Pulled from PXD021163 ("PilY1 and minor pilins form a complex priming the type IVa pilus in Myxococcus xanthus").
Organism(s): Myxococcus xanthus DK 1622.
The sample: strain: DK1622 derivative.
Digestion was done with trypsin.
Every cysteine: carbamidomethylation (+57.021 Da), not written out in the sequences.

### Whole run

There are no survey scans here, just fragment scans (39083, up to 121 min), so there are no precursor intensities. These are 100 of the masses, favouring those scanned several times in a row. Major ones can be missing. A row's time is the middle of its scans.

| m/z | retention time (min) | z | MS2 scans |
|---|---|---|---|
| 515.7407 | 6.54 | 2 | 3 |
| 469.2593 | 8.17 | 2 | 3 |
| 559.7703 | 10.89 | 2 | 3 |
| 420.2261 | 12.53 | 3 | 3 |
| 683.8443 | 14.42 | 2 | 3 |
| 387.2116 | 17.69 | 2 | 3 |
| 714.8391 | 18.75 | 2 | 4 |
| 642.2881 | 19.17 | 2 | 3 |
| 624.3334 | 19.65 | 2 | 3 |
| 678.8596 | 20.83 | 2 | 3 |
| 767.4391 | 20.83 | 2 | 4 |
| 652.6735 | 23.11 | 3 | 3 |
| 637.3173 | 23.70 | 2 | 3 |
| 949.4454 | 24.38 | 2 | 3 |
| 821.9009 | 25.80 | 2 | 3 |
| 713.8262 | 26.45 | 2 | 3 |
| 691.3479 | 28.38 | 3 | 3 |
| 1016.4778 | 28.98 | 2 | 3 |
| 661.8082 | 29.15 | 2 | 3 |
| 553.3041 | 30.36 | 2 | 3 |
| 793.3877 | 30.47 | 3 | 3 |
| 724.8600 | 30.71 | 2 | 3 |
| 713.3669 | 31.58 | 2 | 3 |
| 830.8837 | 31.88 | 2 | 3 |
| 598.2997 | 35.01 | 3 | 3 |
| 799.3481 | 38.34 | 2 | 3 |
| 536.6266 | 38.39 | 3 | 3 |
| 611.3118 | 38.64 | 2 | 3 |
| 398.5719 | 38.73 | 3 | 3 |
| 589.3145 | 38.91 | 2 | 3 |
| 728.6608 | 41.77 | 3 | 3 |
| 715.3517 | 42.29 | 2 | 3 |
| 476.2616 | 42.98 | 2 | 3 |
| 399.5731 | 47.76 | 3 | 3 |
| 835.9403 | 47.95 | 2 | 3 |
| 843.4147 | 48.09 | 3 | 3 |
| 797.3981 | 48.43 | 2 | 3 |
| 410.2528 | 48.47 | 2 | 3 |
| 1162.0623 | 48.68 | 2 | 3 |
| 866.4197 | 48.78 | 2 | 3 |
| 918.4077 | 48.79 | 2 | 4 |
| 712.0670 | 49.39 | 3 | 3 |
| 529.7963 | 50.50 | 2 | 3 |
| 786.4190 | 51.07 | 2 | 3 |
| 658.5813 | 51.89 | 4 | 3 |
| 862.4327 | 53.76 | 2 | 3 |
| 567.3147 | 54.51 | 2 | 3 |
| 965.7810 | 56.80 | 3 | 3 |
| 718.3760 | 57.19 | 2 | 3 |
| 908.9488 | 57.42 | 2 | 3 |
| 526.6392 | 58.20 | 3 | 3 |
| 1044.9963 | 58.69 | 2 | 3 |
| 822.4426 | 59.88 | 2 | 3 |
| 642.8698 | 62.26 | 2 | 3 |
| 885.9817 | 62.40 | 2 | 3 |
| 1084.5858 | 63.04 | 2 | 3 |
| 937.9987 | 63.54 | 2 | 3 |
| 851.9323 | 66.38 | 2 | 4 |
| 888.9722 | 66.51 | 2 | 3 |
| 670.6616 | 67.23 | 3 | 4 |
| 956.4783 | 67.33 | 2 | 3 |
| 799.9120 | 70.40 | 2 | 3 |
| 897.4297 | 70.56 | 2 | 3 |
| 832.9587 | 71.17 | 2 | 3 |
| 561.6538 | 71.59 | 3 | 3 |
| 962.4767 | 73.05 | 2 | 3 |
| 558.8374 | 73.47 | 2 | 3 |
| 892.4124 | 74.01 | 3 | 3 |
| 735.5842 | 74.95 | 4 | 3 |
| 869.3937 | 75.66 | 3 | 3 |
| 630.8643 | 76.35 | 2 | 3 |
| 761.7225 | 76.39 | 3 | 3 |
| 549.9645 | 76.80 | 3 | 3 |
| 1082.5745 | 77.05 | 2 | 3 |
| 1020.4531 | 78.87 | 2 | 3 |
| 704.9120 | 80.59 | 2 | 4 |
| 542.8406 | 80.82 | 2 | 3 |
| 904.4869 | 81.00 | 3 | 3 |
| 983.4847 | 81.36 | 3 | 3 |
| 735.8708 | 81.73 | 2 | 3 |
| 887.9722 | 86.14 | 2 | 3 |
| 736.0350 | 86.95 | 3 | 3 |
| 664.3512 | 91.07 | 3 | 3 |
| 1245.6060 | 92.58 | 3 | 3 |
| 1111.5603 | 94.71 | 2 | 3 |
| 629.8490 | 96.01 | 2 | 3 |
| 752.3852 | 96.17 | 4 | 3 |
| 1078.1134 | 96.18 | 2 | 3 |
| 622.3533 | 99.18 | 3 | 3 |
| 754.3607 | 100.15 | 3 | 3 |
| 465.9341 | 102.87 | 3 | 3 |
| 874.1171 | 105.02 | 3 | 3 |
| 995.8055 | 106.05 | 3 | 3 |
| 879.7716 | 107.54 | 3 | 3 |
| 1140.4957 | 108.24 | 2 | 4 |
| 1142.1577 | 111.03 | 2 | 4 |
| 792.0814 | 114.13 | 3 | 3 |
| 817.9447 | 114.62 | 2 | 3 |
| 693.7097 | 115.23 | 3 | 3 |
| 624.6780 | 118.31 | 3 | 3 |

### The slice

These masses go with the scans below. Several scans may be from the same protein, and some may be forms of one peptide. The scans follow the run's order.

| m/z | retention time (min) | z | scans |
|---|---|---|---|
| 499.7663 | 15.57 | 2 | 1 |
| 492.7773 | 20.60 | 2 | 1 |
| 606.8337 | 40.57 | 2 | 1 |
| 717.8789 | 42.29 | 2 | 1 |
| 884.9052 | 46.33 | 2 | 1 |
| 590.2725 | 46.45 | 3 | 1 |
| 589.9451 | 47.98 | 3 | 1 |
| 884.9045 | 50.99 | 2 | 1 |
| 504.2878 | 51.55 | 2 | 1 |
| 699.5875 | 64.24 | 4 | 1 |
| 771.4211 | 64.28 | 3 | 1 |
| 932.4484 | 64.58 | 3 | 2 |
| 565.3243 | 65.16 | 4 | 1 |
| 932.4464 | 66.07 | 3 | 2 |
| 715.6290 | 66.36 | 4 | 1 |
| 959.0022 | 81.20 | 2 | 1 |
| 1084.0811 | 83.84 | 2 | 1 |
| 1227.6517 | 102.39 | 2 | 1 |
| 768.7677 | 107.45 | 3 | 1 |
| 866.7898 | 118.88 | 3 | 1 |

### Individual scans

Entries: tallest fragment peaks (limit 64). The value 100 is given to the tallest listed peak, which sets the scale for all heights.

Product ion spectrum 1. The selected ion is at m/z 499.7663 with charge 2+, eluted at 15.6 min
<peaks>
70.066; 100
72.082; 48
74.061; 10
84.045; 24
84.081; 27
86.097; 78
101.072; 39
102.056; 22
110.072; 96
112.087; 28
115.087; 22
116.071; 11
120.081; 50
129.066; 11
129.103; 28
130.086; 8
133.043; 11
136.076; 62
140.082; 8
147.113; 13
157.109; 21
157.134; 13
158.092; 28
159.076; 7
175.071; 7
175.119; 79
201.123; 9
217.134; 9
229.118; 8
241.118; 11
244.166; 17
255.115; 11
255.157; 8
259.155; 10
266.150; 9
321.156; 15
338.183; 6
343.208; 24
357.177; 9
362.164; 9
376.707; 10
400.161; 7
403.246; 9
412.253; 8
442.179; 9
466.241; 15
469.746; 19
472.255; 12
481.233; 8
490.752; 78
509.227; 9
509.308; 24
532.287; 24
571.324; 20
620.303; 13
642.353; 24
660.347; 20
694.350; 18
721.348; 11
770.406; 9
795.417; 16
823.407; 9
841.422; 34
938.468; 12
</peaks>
Labelled peaks: 175.119: y1 | 343.208: y3 | 472.255: y4 | 571.324: y5 | 642.353: y6 | 770.406: y7 | 229.118: b2 | 357.177: b3 | 157.109: y1-H2O | 158.092: y1-NH3 | 376.707: y7-H2O++ | 201.123: a2 | 70.066: immonium P | 72.082: immonium V | 84.045: immonium E-H2O | 86.097: immonium L/I | 101.072: immonium Q | 102.056: immonium E | 112.087: immonium R-NH3
Candidate peptides:
1. LDQAVEPAR: probable, 90%
Further peaks fit a co-eluting peptide: RFVEQYR (2+), giving 338.183: y2 | 403.246: b3 | 466.241: y3 | 532.287: b4 | 660.347: b5 | 694.350: y5 | 823.407: b6 | 841.422: y6

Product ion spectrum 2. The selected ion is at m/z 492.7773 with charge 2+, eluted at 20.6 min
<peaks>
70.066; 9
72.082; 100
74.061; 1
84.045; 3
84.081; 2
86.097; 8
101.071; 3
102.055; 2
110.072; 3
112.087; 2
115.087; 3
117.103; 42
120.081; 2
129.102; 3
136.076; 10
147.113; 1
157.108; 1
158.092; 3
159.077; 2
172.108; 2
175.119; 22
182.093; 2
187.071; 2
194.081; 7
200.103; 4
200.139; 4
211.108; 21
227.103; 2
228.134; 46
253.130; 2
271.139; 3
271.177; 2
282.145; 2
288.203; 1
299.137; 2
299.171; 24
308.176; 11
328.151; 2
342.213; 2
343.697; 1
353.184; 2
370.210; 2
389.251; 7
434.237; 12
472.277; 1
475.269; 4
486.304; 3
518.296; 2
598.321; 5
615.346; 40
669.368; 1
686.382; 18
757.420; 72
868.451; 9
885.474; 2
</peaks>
Labelled peaks: 175.119: y1 | 288.203: y2 | 389.251: y3 | 518.296: y4 | 615.346: y5 | 308.176: y5++ | 686.382: y6 | 343.697: y6++ | 757.420: y7 | 885.474: y8 | 228.134: b2 | 299.171: b3 | 370.210: b4 | 157.108: y1-H2O | 158.092: y1-NH3 | 598.321: y5-NH3 | 868.451: y8-NH3 | 434.237: y8-H2O++ | 211.108: b2-NH3 | 282.145: b3-NH3 | 353.184: b4-NH3 | 200.139: a2 | 271.177: a3 | 342.213: a4 | 172.108: int. QA-CO | 200.103: int. QA | 227.103: int. PE | 271.139: int. QAA | 328.151: int. PET | 70.066: immonium P | 72.082: immonium V | 74.061: immonium T | 84.045: immonium E-H2O | 86.097: immonium L/I | 101.071: immonium Q | 102.055: immonium E | 112.087: immonium R-NH3
Candidate peptides:
1. VQAAPETLR: confident, 99%

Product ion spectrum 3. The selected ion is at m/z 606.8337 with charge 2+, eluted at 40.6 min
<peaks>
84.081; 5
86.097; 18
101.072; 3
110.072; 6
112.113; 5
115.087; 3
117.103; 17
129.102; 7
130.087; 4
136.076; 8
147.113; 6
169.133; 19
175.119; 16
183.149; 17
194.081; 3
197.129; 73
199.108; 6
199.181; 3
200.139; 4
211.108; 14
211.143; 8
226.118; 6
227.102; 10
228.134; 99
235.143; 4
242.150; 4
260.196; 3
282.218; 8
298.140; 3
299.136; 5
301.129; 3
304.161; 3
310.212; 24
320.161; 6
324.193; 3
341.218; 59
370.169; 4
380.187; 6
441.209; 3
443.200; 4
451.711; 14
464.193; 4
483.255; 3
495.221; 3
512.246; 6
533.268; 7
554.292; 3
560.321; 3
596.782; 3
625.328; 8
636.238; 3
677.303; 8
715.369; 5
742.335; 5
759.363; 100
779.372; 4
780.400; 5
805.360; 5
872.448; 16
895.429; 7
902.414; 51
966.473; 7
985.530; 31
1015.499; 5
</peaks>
Labelled peaks: 175.119: y1 | 304.161: y2 | 533.268: y4 | 759.363: y6 | 380.187: y6++ | 872.448: y7 | 985.530: y8 | 228.134: b2 | 341.218: b3 | 742.335: y6-NH3 | 211.108: b2-NH3 | 324.193: b3-NH3 | 200.139: a2 | 183.149: int. IP-CO | 199.108: int. PE-CO | 211.143: int. IP | 227.102: int. PE | 242.150: int. QL | 86.097: immonium L/I | 101.072: immonium Q
Candidate peptides:
1. VQLIPETQER: confident, 99%

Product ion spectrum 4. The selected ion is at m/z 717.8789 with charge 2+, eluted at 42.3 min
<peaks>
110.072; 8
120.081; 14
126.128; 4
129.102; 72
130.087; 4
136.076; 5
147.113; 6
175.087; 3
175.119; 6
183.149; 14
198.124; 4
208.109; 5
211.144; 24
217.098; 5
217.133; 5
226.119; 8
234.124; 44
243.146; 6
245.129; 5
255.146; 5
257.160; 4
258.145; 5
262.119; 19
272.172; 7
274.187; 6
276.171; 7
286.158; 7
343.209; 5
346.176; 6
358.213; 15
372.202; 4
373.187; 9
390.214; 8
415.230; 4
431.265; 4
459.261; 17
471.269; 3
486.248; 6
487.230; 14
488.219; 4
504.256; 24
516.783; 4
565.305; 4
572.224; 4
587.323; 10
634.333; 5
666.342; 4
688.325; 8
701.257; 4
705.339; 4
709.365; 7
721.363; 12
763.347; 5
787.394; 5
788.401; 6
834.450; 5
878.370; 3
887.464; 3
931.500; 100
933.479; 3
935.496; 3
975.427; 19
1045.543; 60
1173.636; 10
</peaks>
Labelled peaks: 175.119: y1 | 272.172: y2 | 343.209: y3 | 471.269: y4 | 634.333: y5 | 721.363: y6 | 834.450: y7 | 931.500: y8 | 1045.543: y9 | 1173.636: y10 | 587.323: y10++ | 262.119: b2 | 390.214: b3 | 504.256: b4 | 255.146: y2-NH3 | 372.202: b3-H2O | 373.187: b3-NH3 | 486.248: b4-H2O | 487.230: b4-NH3 | 234.124: a2 | 709.365: p-NH3++ | 183.149: int. PL-CO | 211.144: int. PL | 243.146: int. KN | 276.171: int. FK | 120.081: immonium F | 136.076: immonium Y
Candidate peptides:
1. NFKNPLSYQAPR: confident, 99%

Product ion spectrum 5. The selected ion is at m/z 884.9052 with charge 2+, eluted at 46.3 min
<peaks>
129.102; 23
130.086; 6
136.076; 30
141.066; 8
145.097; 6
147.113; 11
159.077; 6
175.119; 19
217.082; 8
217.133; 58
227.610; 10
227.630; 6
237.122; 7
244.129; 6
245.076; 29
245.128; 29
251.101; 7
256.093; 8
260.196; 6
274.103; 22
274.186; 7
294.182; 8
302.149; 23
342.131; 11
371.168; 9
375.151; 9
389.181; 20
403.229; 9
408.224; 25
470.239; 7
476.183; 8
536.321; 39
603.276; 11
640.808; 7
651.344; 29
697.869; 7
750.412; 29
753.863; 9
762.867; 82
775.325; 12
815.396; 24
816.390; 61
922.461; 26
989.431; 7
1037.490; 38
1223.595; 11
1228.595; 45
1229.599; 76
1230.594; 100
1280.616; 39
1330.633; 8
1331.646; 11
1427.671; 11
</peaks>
Labelled peaks: 147.113: y1 | 294.182: y2 | 408.224: y3 | 536.321: y4 | 651.344: y5 | 750.412: y6 | 922.461: y8 | 1037.490: y9 | 1223.595: y11 | 1280.616: y12 | 640.808: y12++ | 1427.671: y13 | 762.867: y14++ | 245.076: b2 | 342.131: b3 | 129.102: y1-H2O | 130.086: y1-NH3 | 753.863: y14-H2O++ | 217.082: a2 | 244.129: int. GSV | 302.149: int. PFG | 389.181: int. PFGS | 603.276: int. PFGSVD
Candidate peptides:
1. DEPFGSVDGDVN[Deamidated]KNFK: confident, 99%

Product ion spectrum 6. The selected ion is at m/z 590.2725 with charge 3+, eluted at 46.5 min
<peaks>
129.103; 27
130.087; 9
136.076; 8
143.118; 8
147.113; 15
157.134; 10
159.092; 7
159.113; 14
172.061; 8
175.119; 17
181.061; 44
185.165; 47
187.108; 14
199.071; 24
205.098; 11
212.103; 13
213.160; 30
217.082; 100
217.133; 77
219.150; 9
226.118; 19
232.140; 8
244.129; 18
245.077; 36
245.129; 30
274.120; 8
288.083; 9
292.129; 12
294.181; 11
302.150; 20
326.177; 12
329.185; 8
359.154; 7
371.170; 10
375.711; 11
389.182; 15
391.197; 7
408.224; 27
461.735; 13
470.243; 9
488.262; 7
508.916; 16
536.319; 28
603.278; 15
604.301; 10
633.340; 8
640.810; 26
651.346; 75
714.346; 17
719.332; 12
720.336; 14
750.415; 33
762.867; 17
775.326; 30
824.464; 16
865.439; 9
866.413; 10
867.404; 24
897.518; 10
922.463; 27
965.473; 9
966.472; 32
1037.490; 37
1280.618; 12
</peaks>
The same neutral mass as scan 5, at another charge and at about the same time. The peaks in common include scan 5's y4, y5, y6, y8, y9, y12, y12++ and y14++.
Labelled peaks: 147.113: y1 | 294.181: y2 | 408.224: y3 | 536.319: y4 | 651.346: y5 | 326.177: y5++ | 750.415: y6 | 375.711: y6++ | 865.439: y7 | 922.463: y8 | 461.735: y8++ | 1037.490: y9 | 1280.618: y12 | 640.810: y12++ | 714.346: y13++ | 762.867: y14++ | 508.916: y14+++ | 245.077: b2 | 129.103: y1-H2O | 130.087: y1-NH3 | 391.197: y3-NH3 | 217.082: a2 | 159.113: int. SV-CO | 187.108: int. SV | 205.098: int. FG | 217.133: int. PF-CO | 244.129: int. N[Deamidated]K | 245.129: int. PF | 274.120: int. FGS-H2O | 288.083: int. DGD | 292.129: int. FGS | 302.150: int. PFG | 359.154: int. GSVD | 389.182: int. PFGS | 603.278: int. PFGSVD
Candidate peptides:
1. DEPFGSVDGDVN[Deamidated]KNFK: confident, 99%

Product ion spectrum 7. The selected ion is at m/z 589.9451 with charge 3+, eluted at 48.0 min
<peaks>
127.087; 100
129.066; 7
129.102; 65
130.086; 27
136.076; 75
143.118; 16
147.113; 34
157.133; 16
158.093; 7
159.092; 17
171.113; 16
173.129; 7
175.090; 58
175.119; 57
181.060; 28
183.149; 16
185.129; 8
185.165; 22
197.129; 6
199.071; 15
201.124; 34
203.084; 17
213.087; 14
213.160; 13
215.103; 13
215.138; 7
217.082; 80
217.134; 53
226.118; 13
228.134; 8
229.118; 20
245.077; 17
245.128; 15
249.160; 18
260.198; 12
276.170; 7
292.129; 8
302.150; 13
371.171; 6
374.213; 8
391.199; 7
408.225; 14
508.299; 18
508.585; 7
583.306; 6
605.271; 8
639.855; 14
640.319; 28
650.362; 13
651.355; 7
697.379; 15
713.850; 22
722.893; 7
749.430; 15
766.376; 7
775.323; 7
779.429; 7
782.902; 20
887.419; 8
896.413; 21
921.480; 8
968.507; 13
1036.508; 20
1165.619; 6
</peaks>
Compared with scan 6, the neutral mass is about 0.98 Da lighter. The peaks in common include scan 6's b2, y1 and y3. Moved by the same mass, divided by the ion's charge: that scan's y5 to 650.362, y6 to 749.430, y8 to 921.480, y9 to 1036.508, y12++ to 640.319.
Labelled peaks: 147.113: y1 | 408.225: y3 | 650.362: y5 | 749.430: y6 | 921.480: y8 | 1036.508: y9 | 640.319: y12++ | 713.850: y13++ | 508.585: y14+++ | 245.077: b2 | 129.102: y1-H2O | 130.086: y1-NH3 | 276.170: y2-H2O | 391.199: y3-NH3 | 217.082: a2 | 292.129: int. FGS | 302.150: int. PFG
Candidate peptides:
1. DEPFGSVDGDVNKNFK: confident, 99%

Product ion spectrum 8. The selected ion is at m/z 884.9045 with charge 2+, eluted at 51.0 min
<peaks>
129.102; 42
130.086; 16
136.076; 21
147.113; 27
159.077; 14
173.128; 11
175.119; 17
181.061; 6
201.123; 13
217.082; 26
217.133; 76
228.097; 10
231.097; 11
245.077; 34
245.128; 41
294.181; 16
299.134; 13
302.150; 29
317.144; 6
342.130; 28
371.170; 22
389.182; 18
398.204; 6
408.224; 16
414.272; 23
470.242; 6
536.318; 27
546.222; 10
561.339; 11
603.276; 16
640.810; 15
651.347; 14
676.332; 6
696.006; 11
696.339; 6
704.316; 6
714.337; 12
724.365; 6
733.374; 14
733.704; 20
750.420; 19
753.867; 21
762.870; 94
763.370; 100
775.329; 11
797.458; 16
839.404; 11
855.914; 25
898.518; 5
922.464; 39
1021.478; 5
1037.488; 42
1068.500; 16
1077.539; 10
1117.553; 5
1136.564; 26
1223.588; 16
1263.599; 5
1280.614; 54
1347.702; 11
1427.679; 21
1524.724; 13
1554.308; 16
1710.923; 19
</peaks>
Same neutral mass as scan 6, in a different charge state, but 5 min later. Recurring here: scan 6's y5, y6, y8, y9, y12, y12++, y13++ and y14++.
Labelled peaks: 147.113: y1 | 294.181: y2 | 408.224: y3 | 536.318: y4 | 651.347: y5 | 750.420: y6 | 922.464: y8 | 1037.488: y9 | 1136.564: y10 | 1223.588: y11 | 1280.614: y12 | 640.810: y12++ | 1427.679: y13 | 714.337: y13++ | 1524.724: y14 | 762.870: y14++ | 245.077: b2 | 342.130: b3 | 546.222: b5 | 129.102: y1-H2O | 130.086: y1-NH3 | 1263.599: y12-NH3 | 753.867: y14-H2O++ | 217.082: a2 | 217.133: int. PF-CO | 245.128: int. PF | 302.150: int. PFG | 389.182: int. PFGS | 603.276: int. PFGSVD | 763.370: y14++ iso1
Candidate peptides:
1. DEPFGSVDGDVN[Deamidated]KNFK: confident, 99%

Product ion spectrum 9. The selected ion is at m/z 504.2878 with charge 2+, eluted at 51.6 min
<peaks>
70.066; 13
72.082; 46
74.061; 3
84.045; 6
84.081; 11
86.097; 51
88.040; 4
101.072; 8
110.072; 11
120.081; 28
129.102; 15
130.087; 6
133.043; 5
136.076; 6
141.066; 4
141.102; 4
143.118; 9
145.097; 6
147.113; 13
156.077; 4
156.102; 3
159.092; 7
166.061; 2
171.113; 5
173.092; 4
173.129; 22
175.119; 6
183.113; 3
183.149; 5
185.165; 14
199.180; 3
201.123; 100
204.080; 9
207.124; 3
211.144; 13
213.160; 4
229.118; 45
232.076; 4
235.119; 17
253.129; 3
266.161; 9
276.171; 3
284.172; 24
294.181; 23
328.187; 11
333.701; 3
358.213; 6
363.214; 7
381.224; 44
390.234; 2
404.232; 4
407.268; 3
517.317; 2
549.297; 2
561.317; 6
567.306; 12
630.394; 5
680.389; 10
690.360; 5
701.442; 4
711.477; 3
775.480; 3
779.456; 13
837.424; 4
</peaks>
Labelled peaks: 147.113: y1 | 284.172: y2 | 381.224: y3 | 567.306: y4 | 680.389: y5 | 779.456: y6 | 390.234: y6++ | 229.118: b2 | 328.187: b3 | 129.102: y1-H2O | 130.087: y1-NH3 | 266.161: y2-H2O | 363.214: y3-H2O | 549.297: y4-H2O | 88.040: a1 | 201.123: a2 | 185.165: int. IV-CO | 207.124: int. PH-CO | 213.160: int. IV | 235.119: int. PH | 70.066: immonium P | 72.082: immonium V | 84.081: immonium K-NH3 | 86.097: immonium L/I | 110.072: immonium H | 159.092: immonium W
Candidate peptides:
1. DIVIWPHK: confident, 99%

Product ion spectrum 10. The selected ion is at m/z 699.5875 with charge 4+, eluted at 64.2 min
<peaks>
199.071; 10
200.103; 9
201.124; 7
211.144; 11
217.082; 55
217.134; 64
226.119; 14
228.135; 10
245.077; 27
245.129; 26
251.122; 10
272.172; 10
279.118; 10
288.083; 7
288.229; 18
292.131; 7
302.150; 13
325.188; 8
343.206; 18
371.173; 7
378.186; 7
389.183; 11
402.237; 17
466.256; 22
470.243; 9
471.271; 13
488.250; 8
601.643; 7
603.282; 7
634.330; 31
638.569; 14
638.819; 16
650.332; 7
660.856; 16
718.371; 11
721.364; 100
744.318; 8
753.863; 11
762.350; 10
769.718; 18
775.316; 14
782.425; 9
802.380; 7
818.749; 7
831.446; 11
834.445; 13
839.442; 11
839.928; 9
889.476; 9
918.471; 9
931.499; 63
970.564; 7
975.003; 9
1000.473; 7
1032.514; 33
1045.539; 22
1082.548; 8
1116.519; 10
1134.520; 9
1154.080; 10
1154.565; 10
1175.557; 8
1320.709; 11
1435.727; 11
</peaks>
Against scan 5, the neutral mass is about 1026.53 Da heavier. Shared peaks include that scan's b2. Moved by the same mass, divided by the ion's charge: scan 5's y2 to 1320.709 (y11 here), y12++ to 1154.080 (y21++ here).
Labelled peaks: 272.172: y2 | 343.206: y3 | 471.271: y4 | 634.330: y5 | 721.364: y6 | 834.445: y7 | 931.499: y8 | 466.256: y8++ | 1045.539: y9 | 1320.709: y11 | 660.856: y11++ | 1435.727: y12 | 718.371: y12++ | 782.425: y13++ | 839.442: y14++ | 975.003: y17++ | 650.332: y17+++ | 1032.514: y18++ | 1154.080: y21++ | 769.718: y21+++ | 818.749: y22+++ | 638.569: y23++++ | 245.077: b2 | 217.082: a2 | 200.103: int. QA | 201.124: int. LS | 211.144: int. PL | 217.134: int. PF-CO | 245.129: int. PF | 288.083: int. DGD | 292.131: int. YQ | 302.150: int. PFG | 325.188: int. NPL | 389.183: int. PFGS | 488.250: int. PFGSV | 603.282: int. PFGSVD | 638.819: y23++++ iso1
Candidate peptides:
1. DEPFGSVDGDVNKN[Deamidated]FKNPLSYQAPR: confident, 98%

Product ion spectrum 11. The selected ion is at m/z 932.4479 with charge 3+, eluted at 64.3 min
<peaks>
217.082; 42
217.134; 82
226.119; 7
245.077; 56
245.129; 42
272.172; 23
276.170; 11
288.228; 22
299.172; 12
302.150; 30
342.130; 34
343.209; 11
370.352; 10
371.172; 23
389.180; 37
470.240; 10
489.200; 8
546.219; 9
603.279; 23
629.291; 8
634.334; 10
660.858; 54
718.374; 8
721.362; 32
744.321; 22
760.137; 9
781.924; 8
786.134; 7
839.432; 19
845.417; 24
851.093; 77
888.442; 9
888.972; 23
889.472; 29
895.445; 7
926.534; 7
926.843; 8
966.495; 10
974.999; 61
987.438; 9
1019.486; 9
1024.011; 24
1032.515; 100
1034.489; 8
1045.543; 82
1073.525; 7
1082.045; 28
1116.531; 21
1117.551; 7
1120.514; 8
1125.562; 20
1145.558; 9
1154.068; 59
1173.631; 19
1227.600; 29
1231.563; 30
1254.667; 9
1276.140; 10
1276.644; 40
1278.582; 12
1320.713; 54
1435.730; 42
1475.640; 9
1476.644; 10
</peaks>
The same neutral mass as scan 10, in a different charge state and at about the same time. Shared peaks include scan 10's y11, y11++, y12, y12++, y14++, y17++, y18++ and y21++.
Labelled peaks: 272.172: y2 | 343.209: y3 | 634.334: y5 | 721.362: y6 | 1045.543: y9 | 1173.631: y10 | 1320.713: y11 | 660.858: y11++ | 1435.730: y12 | 718.374: y12++ | 839.432: y14++ | 888.972: y15++ | 974.999: y17++ | 1032.515: y18++ | 1082.045: y19++ | 1125.562: y20++ | 1154.068: y21++ | 1227.600: y22++ | 1276.140: y23++ | 851.093: y23+++ | 245.077: b2 | 342.130: b3 | 489.200: b4 | 546.219: b5 | 1475.640: b14 | 966.495: y17-NH3++ | 1024.011: y18-NH3++ | 1073.525: y19-NH3++ | 1145.558: y21-NH3++ | 217.082: a2 | 217.134: int. PF-CO | 245.129: int. PF | 276.170: int. FK | 302.150: int. PFG | 389.180: int. PFGS | 603.279: int. PFGSVD | 889.472: y15++ iso1 | 1476.644: b14 iso1
Candidate peptides:
1. DEPFGSVDGDVNKN[Deamidated]FKNPLSYQAPR: probable, 95%

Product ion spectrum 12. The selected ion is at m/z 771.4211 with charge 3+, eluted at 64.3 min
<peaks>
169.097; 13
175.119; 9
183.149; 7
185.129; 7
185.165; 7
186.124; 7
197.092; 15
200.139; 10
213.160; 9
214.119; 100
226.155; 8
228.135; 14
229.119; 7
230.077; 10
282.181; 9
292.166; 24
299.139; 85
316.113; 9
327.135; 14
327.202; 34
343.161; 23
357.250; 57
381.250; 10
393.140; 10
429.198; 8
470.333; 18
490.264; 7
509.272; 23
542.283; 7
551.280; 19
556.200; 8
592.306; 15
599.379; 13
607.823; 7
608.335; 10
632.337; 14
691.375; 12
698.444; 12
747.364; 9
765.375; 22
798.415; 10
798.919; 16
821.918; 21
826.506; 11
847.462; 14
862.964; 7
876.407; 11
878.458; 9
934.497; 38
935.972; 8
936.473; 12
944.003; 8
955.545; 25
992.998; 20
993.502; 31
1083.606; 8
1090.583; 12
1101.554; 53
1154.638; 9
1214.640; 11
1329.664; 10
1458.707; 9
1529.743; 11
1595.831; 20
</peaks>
Labelled peaks: nothing assigned
Candidate peptides: no peptide assigned

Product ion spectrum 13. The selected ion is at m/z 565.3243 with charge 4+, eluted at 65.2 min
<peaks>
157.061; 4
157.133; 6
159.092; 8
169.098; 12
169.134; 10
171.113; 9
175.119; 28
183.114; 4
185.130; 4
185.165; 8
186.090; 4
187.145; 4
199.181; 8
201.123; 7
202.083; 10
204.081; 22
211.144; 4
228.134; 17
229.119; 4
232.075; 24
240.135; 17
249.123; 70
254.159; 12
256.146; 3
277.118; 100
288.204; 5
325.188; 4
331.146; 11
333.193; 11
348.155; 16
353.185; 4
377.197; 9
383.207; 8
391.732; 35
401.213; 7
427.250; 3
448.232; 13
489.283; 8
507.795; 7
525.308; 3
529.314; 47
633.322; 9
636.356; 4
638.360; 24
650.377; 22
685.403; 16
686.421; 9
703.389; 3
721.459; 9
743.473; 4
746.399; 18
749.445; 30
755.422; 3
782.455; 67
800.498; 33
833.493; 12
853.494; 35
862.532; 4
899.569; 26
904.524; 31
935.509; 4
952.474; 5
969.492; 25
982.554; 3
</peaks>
Labelled peaks: 175.119: y1 | 377.197: y3 | 448.232: y4 | 633.322: y6 | 401.213: y8++ | 969.492: y10 | 755.422: y15++ | 254.159: b2 | 650.377: b5 | 749.445: b6 | 862.532: b7 | 952.474: y10-NH3 | 746.399: y15-H2O++ | 685.403: b12-NH3++ | 833.493: b16-NH3++ | 240.135: int. APA | 159.092: immonium W
Candidate peptides:
1. RPWPLVIAVEKPAPAGQAAMR: probable, 90%

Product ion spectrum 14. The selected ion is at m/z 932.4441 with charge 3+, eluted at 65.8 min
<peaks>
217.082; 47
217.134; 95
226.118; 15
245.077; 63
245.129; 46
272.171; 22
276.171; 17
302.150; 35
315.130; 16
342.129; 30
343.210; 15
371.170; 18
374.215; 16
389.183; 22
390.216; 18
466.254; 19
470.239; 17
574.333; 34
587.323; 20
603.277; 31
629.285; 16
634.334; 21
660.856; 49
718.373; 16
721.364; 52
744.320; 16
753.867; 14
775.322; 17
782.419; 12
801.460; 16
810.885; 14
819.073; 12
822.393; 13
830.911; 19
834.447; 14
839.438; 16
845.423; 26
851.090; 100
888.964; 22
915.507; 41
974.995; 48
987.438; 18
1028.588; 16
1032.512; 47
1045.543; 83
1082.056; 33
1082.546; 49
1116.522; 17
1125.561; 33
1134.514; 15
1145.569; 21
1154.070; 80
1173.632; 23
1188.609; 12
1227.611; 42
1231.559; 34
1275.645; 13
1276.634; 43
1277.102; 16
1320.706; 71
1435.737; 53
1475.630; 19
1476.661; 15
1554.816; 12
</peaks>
The same neutral mass as scan 10, at another charge, but 2 min later. The peaks in common include scan 10's y11++, y12, y12++, y13++, y14++, y17++, y18++ and y21++.
Labelled peaks: 272.171: y2 | 343.210: y3 | 634.334: y5 | 721.364: y6 | 834.447: y7 | 466.254: y8++ | 1045.543: y9 | 1173.632: y10 | 587.323: y10++ | 1320.706: y11 | 660.856: y11++ | 1435.737: y12 | 718.373: y12++ | 782.419: y13++ | 839.438: y14++ | 974.995: y17++ | 1032.512: y18++ | 1082.056: y19++ | 1125.561: y20++ | 1154.070: y21++ | 1227.611: y22++ | 851.090: y23+++ | 245.077: b2 | 342.129: b3 | 1475.630: b14 | 1145.569: y21-NH3++ | 217.082: a2 | 217.134: int. PF-CO | 245.129: int. PF | 276.171: int. FK | 302.150: int. PFG | 389.183: int. PFGS | 390.216: int. FKN | 603.277: int. PFGSVD
Candidate peptides:
1. DEPFGSVDGDVNKN[Deamidated]FKNPLSYQAPR: confident, 99%

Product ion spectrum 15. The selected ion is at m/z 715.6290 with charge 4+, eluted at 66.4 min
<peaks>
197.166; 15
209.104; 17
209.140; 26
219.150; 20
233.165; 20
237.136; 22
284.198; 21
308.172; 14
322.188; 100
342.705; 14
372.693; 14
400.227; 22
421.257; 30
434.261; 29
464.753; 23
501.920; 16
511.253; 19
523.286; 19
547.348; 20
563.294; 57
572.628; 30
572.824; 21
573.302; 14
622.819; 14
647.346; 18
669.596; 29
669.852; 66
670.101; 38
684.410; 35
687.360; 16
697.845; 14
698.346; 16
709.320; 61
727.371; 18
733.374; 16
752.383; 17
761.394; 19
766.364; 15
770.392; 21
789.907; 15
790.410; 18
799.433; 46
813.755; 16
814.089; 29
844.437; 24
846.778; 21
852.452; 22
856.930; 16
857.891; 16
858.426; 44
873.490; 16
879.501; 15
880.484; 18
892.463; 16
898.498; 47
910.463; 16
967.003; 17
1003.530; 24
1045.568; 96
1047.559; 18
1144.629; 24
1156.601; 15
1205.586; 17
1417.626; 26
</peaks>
Labelled peaks: 434.261: y4 | 547.348: y5 | 684.410: y6 | 342.705: y6++ | 799.433: y7 | 898.498: y8 | 1045.568: y9 | 523.286: y9++ | 1144.629: y10 | 572.824: y10++ | 669.852: y12++ | 727.371: y13++ | 852.452: y15++ | 733.374: y19+++ | 813.755: y21+++ | 846.778: y22+++ | 892.463: y23+++ | 669.596: y23++++ | 687.360: y24++++ | 322.188: b3 | 421.257: b4 | 400.227: b7++ | 464.753: b8++ | 1156.601: b10 | 647.346: b11++ | 761.394: b13++ | 789.907: b14++ | 858.426: b15++ | 572.628: b15+++ | 880.484: y8-H2O | 752.383: b13-H2O++ | 209.104: int. AH | 209.140: int. HV-CO | 237.136: int. HV | 308.172: int. AHV | 790.410: b14++ iso1 | 814.089: y21+++ iso1
Candidate peptides:
1. LAHVLQHEIDHLDGHVFVDHLSSLK: confident, 99%

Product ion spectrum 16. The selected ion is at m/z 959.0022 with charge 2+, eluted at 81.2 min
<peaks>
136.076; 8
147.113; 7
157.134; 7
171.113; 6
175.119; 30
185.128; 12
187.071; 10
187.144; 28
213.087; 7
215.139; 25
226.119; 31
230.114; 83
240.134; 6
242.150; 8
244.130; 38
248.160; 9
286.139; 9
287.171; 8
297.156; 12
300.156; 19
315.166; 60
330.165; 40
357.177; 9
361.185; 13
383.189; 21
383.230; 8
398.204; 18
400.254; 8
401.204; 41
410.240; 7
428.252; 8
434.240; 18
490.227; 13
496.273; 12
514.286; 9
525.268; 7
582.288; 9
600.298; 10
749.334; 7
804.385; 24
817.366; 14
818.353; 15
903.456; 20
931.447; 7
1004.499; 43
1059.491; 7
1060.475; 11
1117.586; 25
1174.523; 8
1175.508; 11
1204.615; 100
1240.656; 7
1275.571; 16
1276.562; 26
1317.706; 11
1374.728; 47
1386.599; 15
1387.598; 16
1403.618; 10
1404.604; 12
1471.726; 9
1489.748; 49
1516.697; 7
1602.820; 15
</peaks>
Labelled peaks: 175.119: y1 | 361.185: y3 | 490.227: y4 | 804.385: y7 | 903.456: y8 | 1004.499: y9 | 1117.586: y10 | 1204.615: y11 | 1317.706: y12 | 1374.728: y13 | 1489.748: y14 | 1602.820: y15 | 244.130: b3 | 315.166: b4 | 428.252: b5 | 600.298: b7 | 1471.726: y14-H2O | 226.119: b3-H2O | 297.156: b4-H2O | 410.240: b5-H2O | 525.268: b6-H2O | 582.288: b7-H2O | 287.171: a4 | 400.254: a5 | 157.134: int. AI-CO | 171.113: int. VA | 185.128: int. AI | 187.071: int. AD | 187.144: int. LT-CO | 215.139: int. LT | 286.139: int. IDG | 300.156: int. AID | 330.165: int. TVE | 357.177: int. AIDG | 401.204: int. TVEA
Candidate peptides:
1. GSVAIDGISLTVNTVEADR: confident, 99%

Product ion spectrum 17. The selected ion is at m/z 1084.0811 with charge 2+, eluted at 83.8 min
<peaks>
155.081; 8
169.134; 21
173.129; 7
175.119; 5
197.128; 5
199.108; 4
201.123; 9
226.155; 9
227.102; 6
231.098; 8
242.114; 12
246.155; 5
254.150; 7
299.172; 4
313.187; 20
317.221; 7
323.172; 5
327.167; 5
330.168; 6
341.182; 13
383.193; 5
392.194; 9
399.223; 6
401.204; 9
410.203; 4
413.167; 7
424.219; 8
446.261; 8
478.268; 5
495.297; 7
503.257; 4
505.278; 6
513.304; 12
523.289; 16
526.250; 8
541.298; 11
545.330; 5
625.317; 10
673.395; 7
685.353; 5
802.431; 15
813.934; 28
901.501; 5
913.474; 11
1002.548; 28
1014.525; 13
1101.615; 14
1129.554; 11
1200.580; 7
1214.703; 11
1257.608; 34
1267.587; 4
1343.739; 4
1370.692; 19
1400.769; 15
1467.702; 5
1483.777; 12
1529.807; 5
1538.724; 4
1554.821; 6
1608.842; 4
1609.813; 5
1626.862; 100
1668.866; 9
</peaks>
Labelled peaks: 317.221: y3 | 446.261: y4 | 545.330: y5 | 673.395: y6 | 802.431: y7 | 901.501: y8 | 1002.548: y9 | 1101.615: y10 | 1214.703: y11 | 1343.739: y12 | 1400.769: y13 | 1529.807: y14 | 1626.862: y15 | 813.934: y15++ | 201.123: b2 | 541.298: b6 | 1608.842: y15-H2O | 327.167: b4-H2O | 424.219: b5-H2O | 523.289: b6-H2O | 173.129: a2 | 513.304: a6 | 155.081: int. GP | 169.134: int. PV-CO | 197.128: int. PV | 199.108: int. PE-CO | 227.102: int. PE | 242.114: int. SGP | 254.150: int. GPV | 330.168: int. TVE | 341.182: int. SGPV | 383.193: int. VPEG | 399.223: int. GELV | 413.167: int. PEGE | 526.250: int. PEGEL | 625.317: int. PEGELV
Candidate peptides:
1. SLSGPVPEGELVTVEQVEGLK: confident, 99%

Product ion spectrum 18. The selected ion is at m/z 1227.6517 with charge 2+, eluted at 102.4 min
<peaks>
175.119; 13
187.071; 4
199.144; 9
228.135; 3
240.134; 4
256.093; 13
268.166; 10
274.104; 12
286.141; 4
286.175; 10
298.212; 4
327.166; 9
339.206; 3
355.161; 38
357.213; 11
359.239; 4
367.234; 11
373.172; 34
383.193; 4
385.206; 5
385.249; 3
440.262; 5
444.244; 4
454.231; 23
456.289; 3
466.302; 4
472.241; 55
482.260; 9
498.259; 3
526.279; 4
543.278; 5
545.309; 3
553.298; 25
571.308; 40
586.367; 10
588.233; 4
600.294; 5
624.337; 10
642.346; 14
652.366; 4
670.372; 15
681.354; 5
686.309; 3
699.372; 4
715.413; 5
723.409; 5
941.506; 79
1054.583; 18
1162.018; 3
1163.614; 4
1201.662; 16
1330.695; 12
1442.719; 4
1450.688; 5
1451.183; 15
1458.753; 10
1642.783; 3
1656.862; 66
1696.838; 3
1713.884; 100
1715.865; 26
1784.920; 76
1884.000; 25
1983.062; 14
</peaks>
Labelled peaks: 175.119: y1 | 359.239: y3 | 586.367: y5 | 715.413: y6 | 941.506: y8 | 1054.583: y9 | 1201.662: y10 | 1330.695: y11 | 1458.753: y12 | 1656.862: y14 | 1713.884: y15 | 1784.920: y16 | 1884.000: y17 | 1983.062: y18 | 187.071: b2 | 274.104: b3 | 373.172: b4 | 472.241: b5 | 571.308: b6 | 670.372: b7 | 1696.838: y15-NH3 | 256.093: b3-H2O | 355.161: b4-H2O | 454.231: b5-H2O | 553.298: b6-H2O | 652.366: b7-H2O | 723.409: b8-H2O | 444.244: a5 | 199.144: int. VV | 228.135: int. LN | 268.166: int. SVV-H2O | 286.175: int. SVV | 298.212: int. VVV | 327.166: int. PTQ | 357.213: int. ASVV
Candidate peptides:
1. DASVVVVAGPTQEFLPEELNALR: confident, 99%

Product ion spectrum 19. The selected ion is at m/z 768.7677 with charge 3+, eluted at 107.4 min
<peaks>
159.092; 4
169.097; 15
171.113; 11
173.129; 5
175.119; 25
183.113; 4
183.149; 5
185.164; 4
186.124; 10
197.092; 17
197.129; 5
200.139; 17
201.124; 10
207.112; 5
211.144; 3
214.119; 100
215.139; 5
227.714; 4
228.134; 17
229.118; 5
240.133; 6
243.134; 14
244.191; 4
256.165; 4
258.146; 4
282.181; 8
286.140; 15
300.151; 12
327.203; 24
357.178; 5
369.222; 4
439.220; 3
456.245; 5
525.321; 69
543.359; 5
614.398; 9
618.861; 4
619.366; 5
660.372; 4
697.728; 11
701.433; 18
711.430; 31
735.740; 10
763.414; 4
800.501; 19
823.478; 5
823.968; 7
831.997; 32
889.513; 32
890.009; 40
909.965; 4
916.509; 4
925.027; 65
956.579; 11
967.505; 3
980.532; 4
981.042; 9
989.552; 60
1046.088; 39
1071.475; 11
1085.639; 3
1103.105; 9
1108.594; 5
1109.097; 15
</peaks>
Labelled peaks: 175.119: y1 | 618.861: y10++ | 711.430: y12++ | 831.997: y14++ | 889.513: y15++ | 925.027: y16++ | 989.552: y17++ | 1046.088: y18++ | 697.728: y18+++ | 1103.105: y19++ | 735.740: y19+++ | 214.119: b2 | 327.203: b3 | 456.245: b4 | 823.478: y14-NH3++ | 916.509: y16-NH3++ | 980.532: y17-H2O++ | 981.042: y17-NH3++ | 197.092: b2-NH3 | 439.220: b4-NH3 | 186.124: a2 | 171.113: int. IG | 200.139: int. NL-CO | 215.139: int. LE-CO | 228.134: int. NL | 243.134: int. LE | 357.178: int. NLE | 619.366: y10++ iso1 | 890.009: y15++ iso1
Candidate peptides:
1. VNLEADQIGKYVARLFALQR: probable, 90%

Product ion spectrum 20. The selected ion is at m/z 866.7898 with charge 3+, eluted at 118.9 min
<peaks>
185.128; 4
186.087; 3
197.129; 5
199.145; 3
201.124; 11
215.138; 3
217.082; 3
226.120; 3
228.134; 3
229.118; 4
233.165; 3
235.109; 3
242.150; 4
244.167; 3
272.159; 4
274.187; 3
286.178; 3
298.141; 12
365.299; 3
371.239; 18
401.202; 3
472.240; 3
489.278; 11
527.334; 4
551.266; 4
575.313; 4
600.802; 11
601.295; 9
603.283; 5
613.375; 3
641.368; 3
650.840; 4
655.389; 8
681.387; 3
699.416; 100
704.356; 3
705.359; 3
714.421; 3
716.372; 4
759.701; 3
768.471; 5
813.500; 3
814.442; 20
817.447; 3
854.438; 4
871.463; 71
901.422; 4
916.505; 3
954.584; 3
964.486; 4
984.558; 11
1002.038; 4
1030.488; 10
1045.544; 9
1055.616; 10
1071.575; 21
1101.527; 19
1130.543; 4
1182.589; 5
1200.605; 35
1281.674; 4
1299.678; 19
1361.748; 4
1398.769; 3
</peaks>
Labelled peaks: 274.187: y2 | 489.278: y5 | 699.416: y7 | 814.442: y8 | 871.463: y9 | 984.558: y10 | 1071.575: y11 | 1398.769: y14 | 272.159: b3 | 401.202: b4 | 472.240: b5 | 603.283: b6 | 716.372: b7 | 1030.488: b10 | 1101.527: b11 | 1200.605: b12 | 1299.678: b13 | 854.438: y9-NH3 | 1182.589: b12-H2O | 244.167: a3 | 186.087: int. GQ | 199.145: int. VV | 201.124: int. SL | 217.082: int. ES | 228.134: int. LGG | 229.118: int. VE
Candidate peptides:
1. TGIEAMLGQEAVVVESLGDPLGGTVR: confident, 99%
Further peaks fit a co-eluting peptide: KVAVLGGGLMGGGIAYVTSVLQGVPVR (3+), giving 371.239: y3 | 527.334: y5 | 655.389: y6 | 768.471: y7 | 1055.616: y10

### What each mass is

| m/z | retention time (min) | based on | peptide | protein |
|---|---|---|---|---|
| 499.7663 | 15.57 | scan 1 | LDQAVEPAR | Membrane protein (Q1DC22) |
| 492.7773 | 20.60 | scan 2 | VQAAPETLR | ribE |
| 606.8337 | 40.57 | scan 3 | VQLIPETQER | ribE |
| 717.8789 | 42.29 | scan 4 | NFKNPLSYQAPR | oar |
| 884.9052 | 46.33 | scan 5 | DEPFGSVDGDVN[Deamidated]KNFK | oar |
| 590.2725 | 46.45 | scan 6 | DEPFGSVDGDVN[Deamidated]KNFK | oar |
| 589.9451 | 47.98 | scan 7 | DEPFGSVDGDVNKNFK | oar |
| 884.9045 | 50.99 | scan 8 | DEPFGSVDGDVN[Deamidated]KNFK | oar |
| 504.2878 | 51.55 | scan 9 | DIVIWPHK | def |
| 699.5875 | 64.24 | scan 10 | DEPFGSVDGDVNKN[Deamidated]FKNPLSYQAPR | oar |
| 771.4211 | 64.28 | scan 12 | not assigned | - |
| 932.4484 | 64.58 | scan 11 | DEPFGSVDGDVNKN[Deamidated]FKNPLSYQAPR | oar |
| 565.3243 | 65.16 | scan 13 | RPWPLVIAVEKPAPAGQAAMR | Membrane protein (Q1DC22) |
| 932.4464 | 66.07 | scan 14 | DEPFGSVDGDVNKN[Deamidated]FKNPLSYQAPR | oar |
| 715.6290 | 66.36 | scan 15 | LAHVLQHEIDHLDGHVFVDHLSSLK | def |
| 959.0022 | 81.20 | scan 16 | GSVAIDGISLTVNTVEADR | ribE |
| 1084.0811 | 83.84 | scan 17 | SLSGPVPEGELVTVEQVEGLK | NfeD family protein (Q1D5B0) |
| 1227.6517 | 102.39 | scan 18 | DASVVVVAGPTQEFLPEELNALR | Membrane protein (Q1DC22) |
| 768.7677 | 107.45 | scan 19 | VNLEADQIGKYVARLFALQR | ribE |
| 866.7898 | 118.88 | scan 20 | TGIEAMLGQEAVVVESLGDPLGGTVR | NfeD family protein (Q1D5B0) |

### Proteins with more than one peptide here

- Scans 1, 13 and 18: 3 peptides of Membrane protein (MXAN_1549, Q1DC22). These scans cover residues 240-248, 359-381 and 506-526 of its 622 residues.
- Scans 2, 3, 16 and 19: 4 peptides of Riboflavin synthase (ribE, Q1D348). These scans cover residues 59-67, 135-153, 156-165 and 177-196 of its 220 residues.
- Scans 4, 5, 6, 7, 8, 10, 11 and 14: 3 peptides of TonB-dependent transporter Oar (oar, P38370). These scans cover residues 1027-1051 of its 1061 residues.
- Scans 9 and 15: 2 peptides of Peptide deformylase (def, Q1CVW8). These scans cover residues 4-11 and 124-148 of its 168 residues.
- Scans 17 and 20: 2 peptides of NfeD family protein (MXAN_3983, Q1D5B0). These scans cover residues 85-110 and 120-140 of its 160 residues.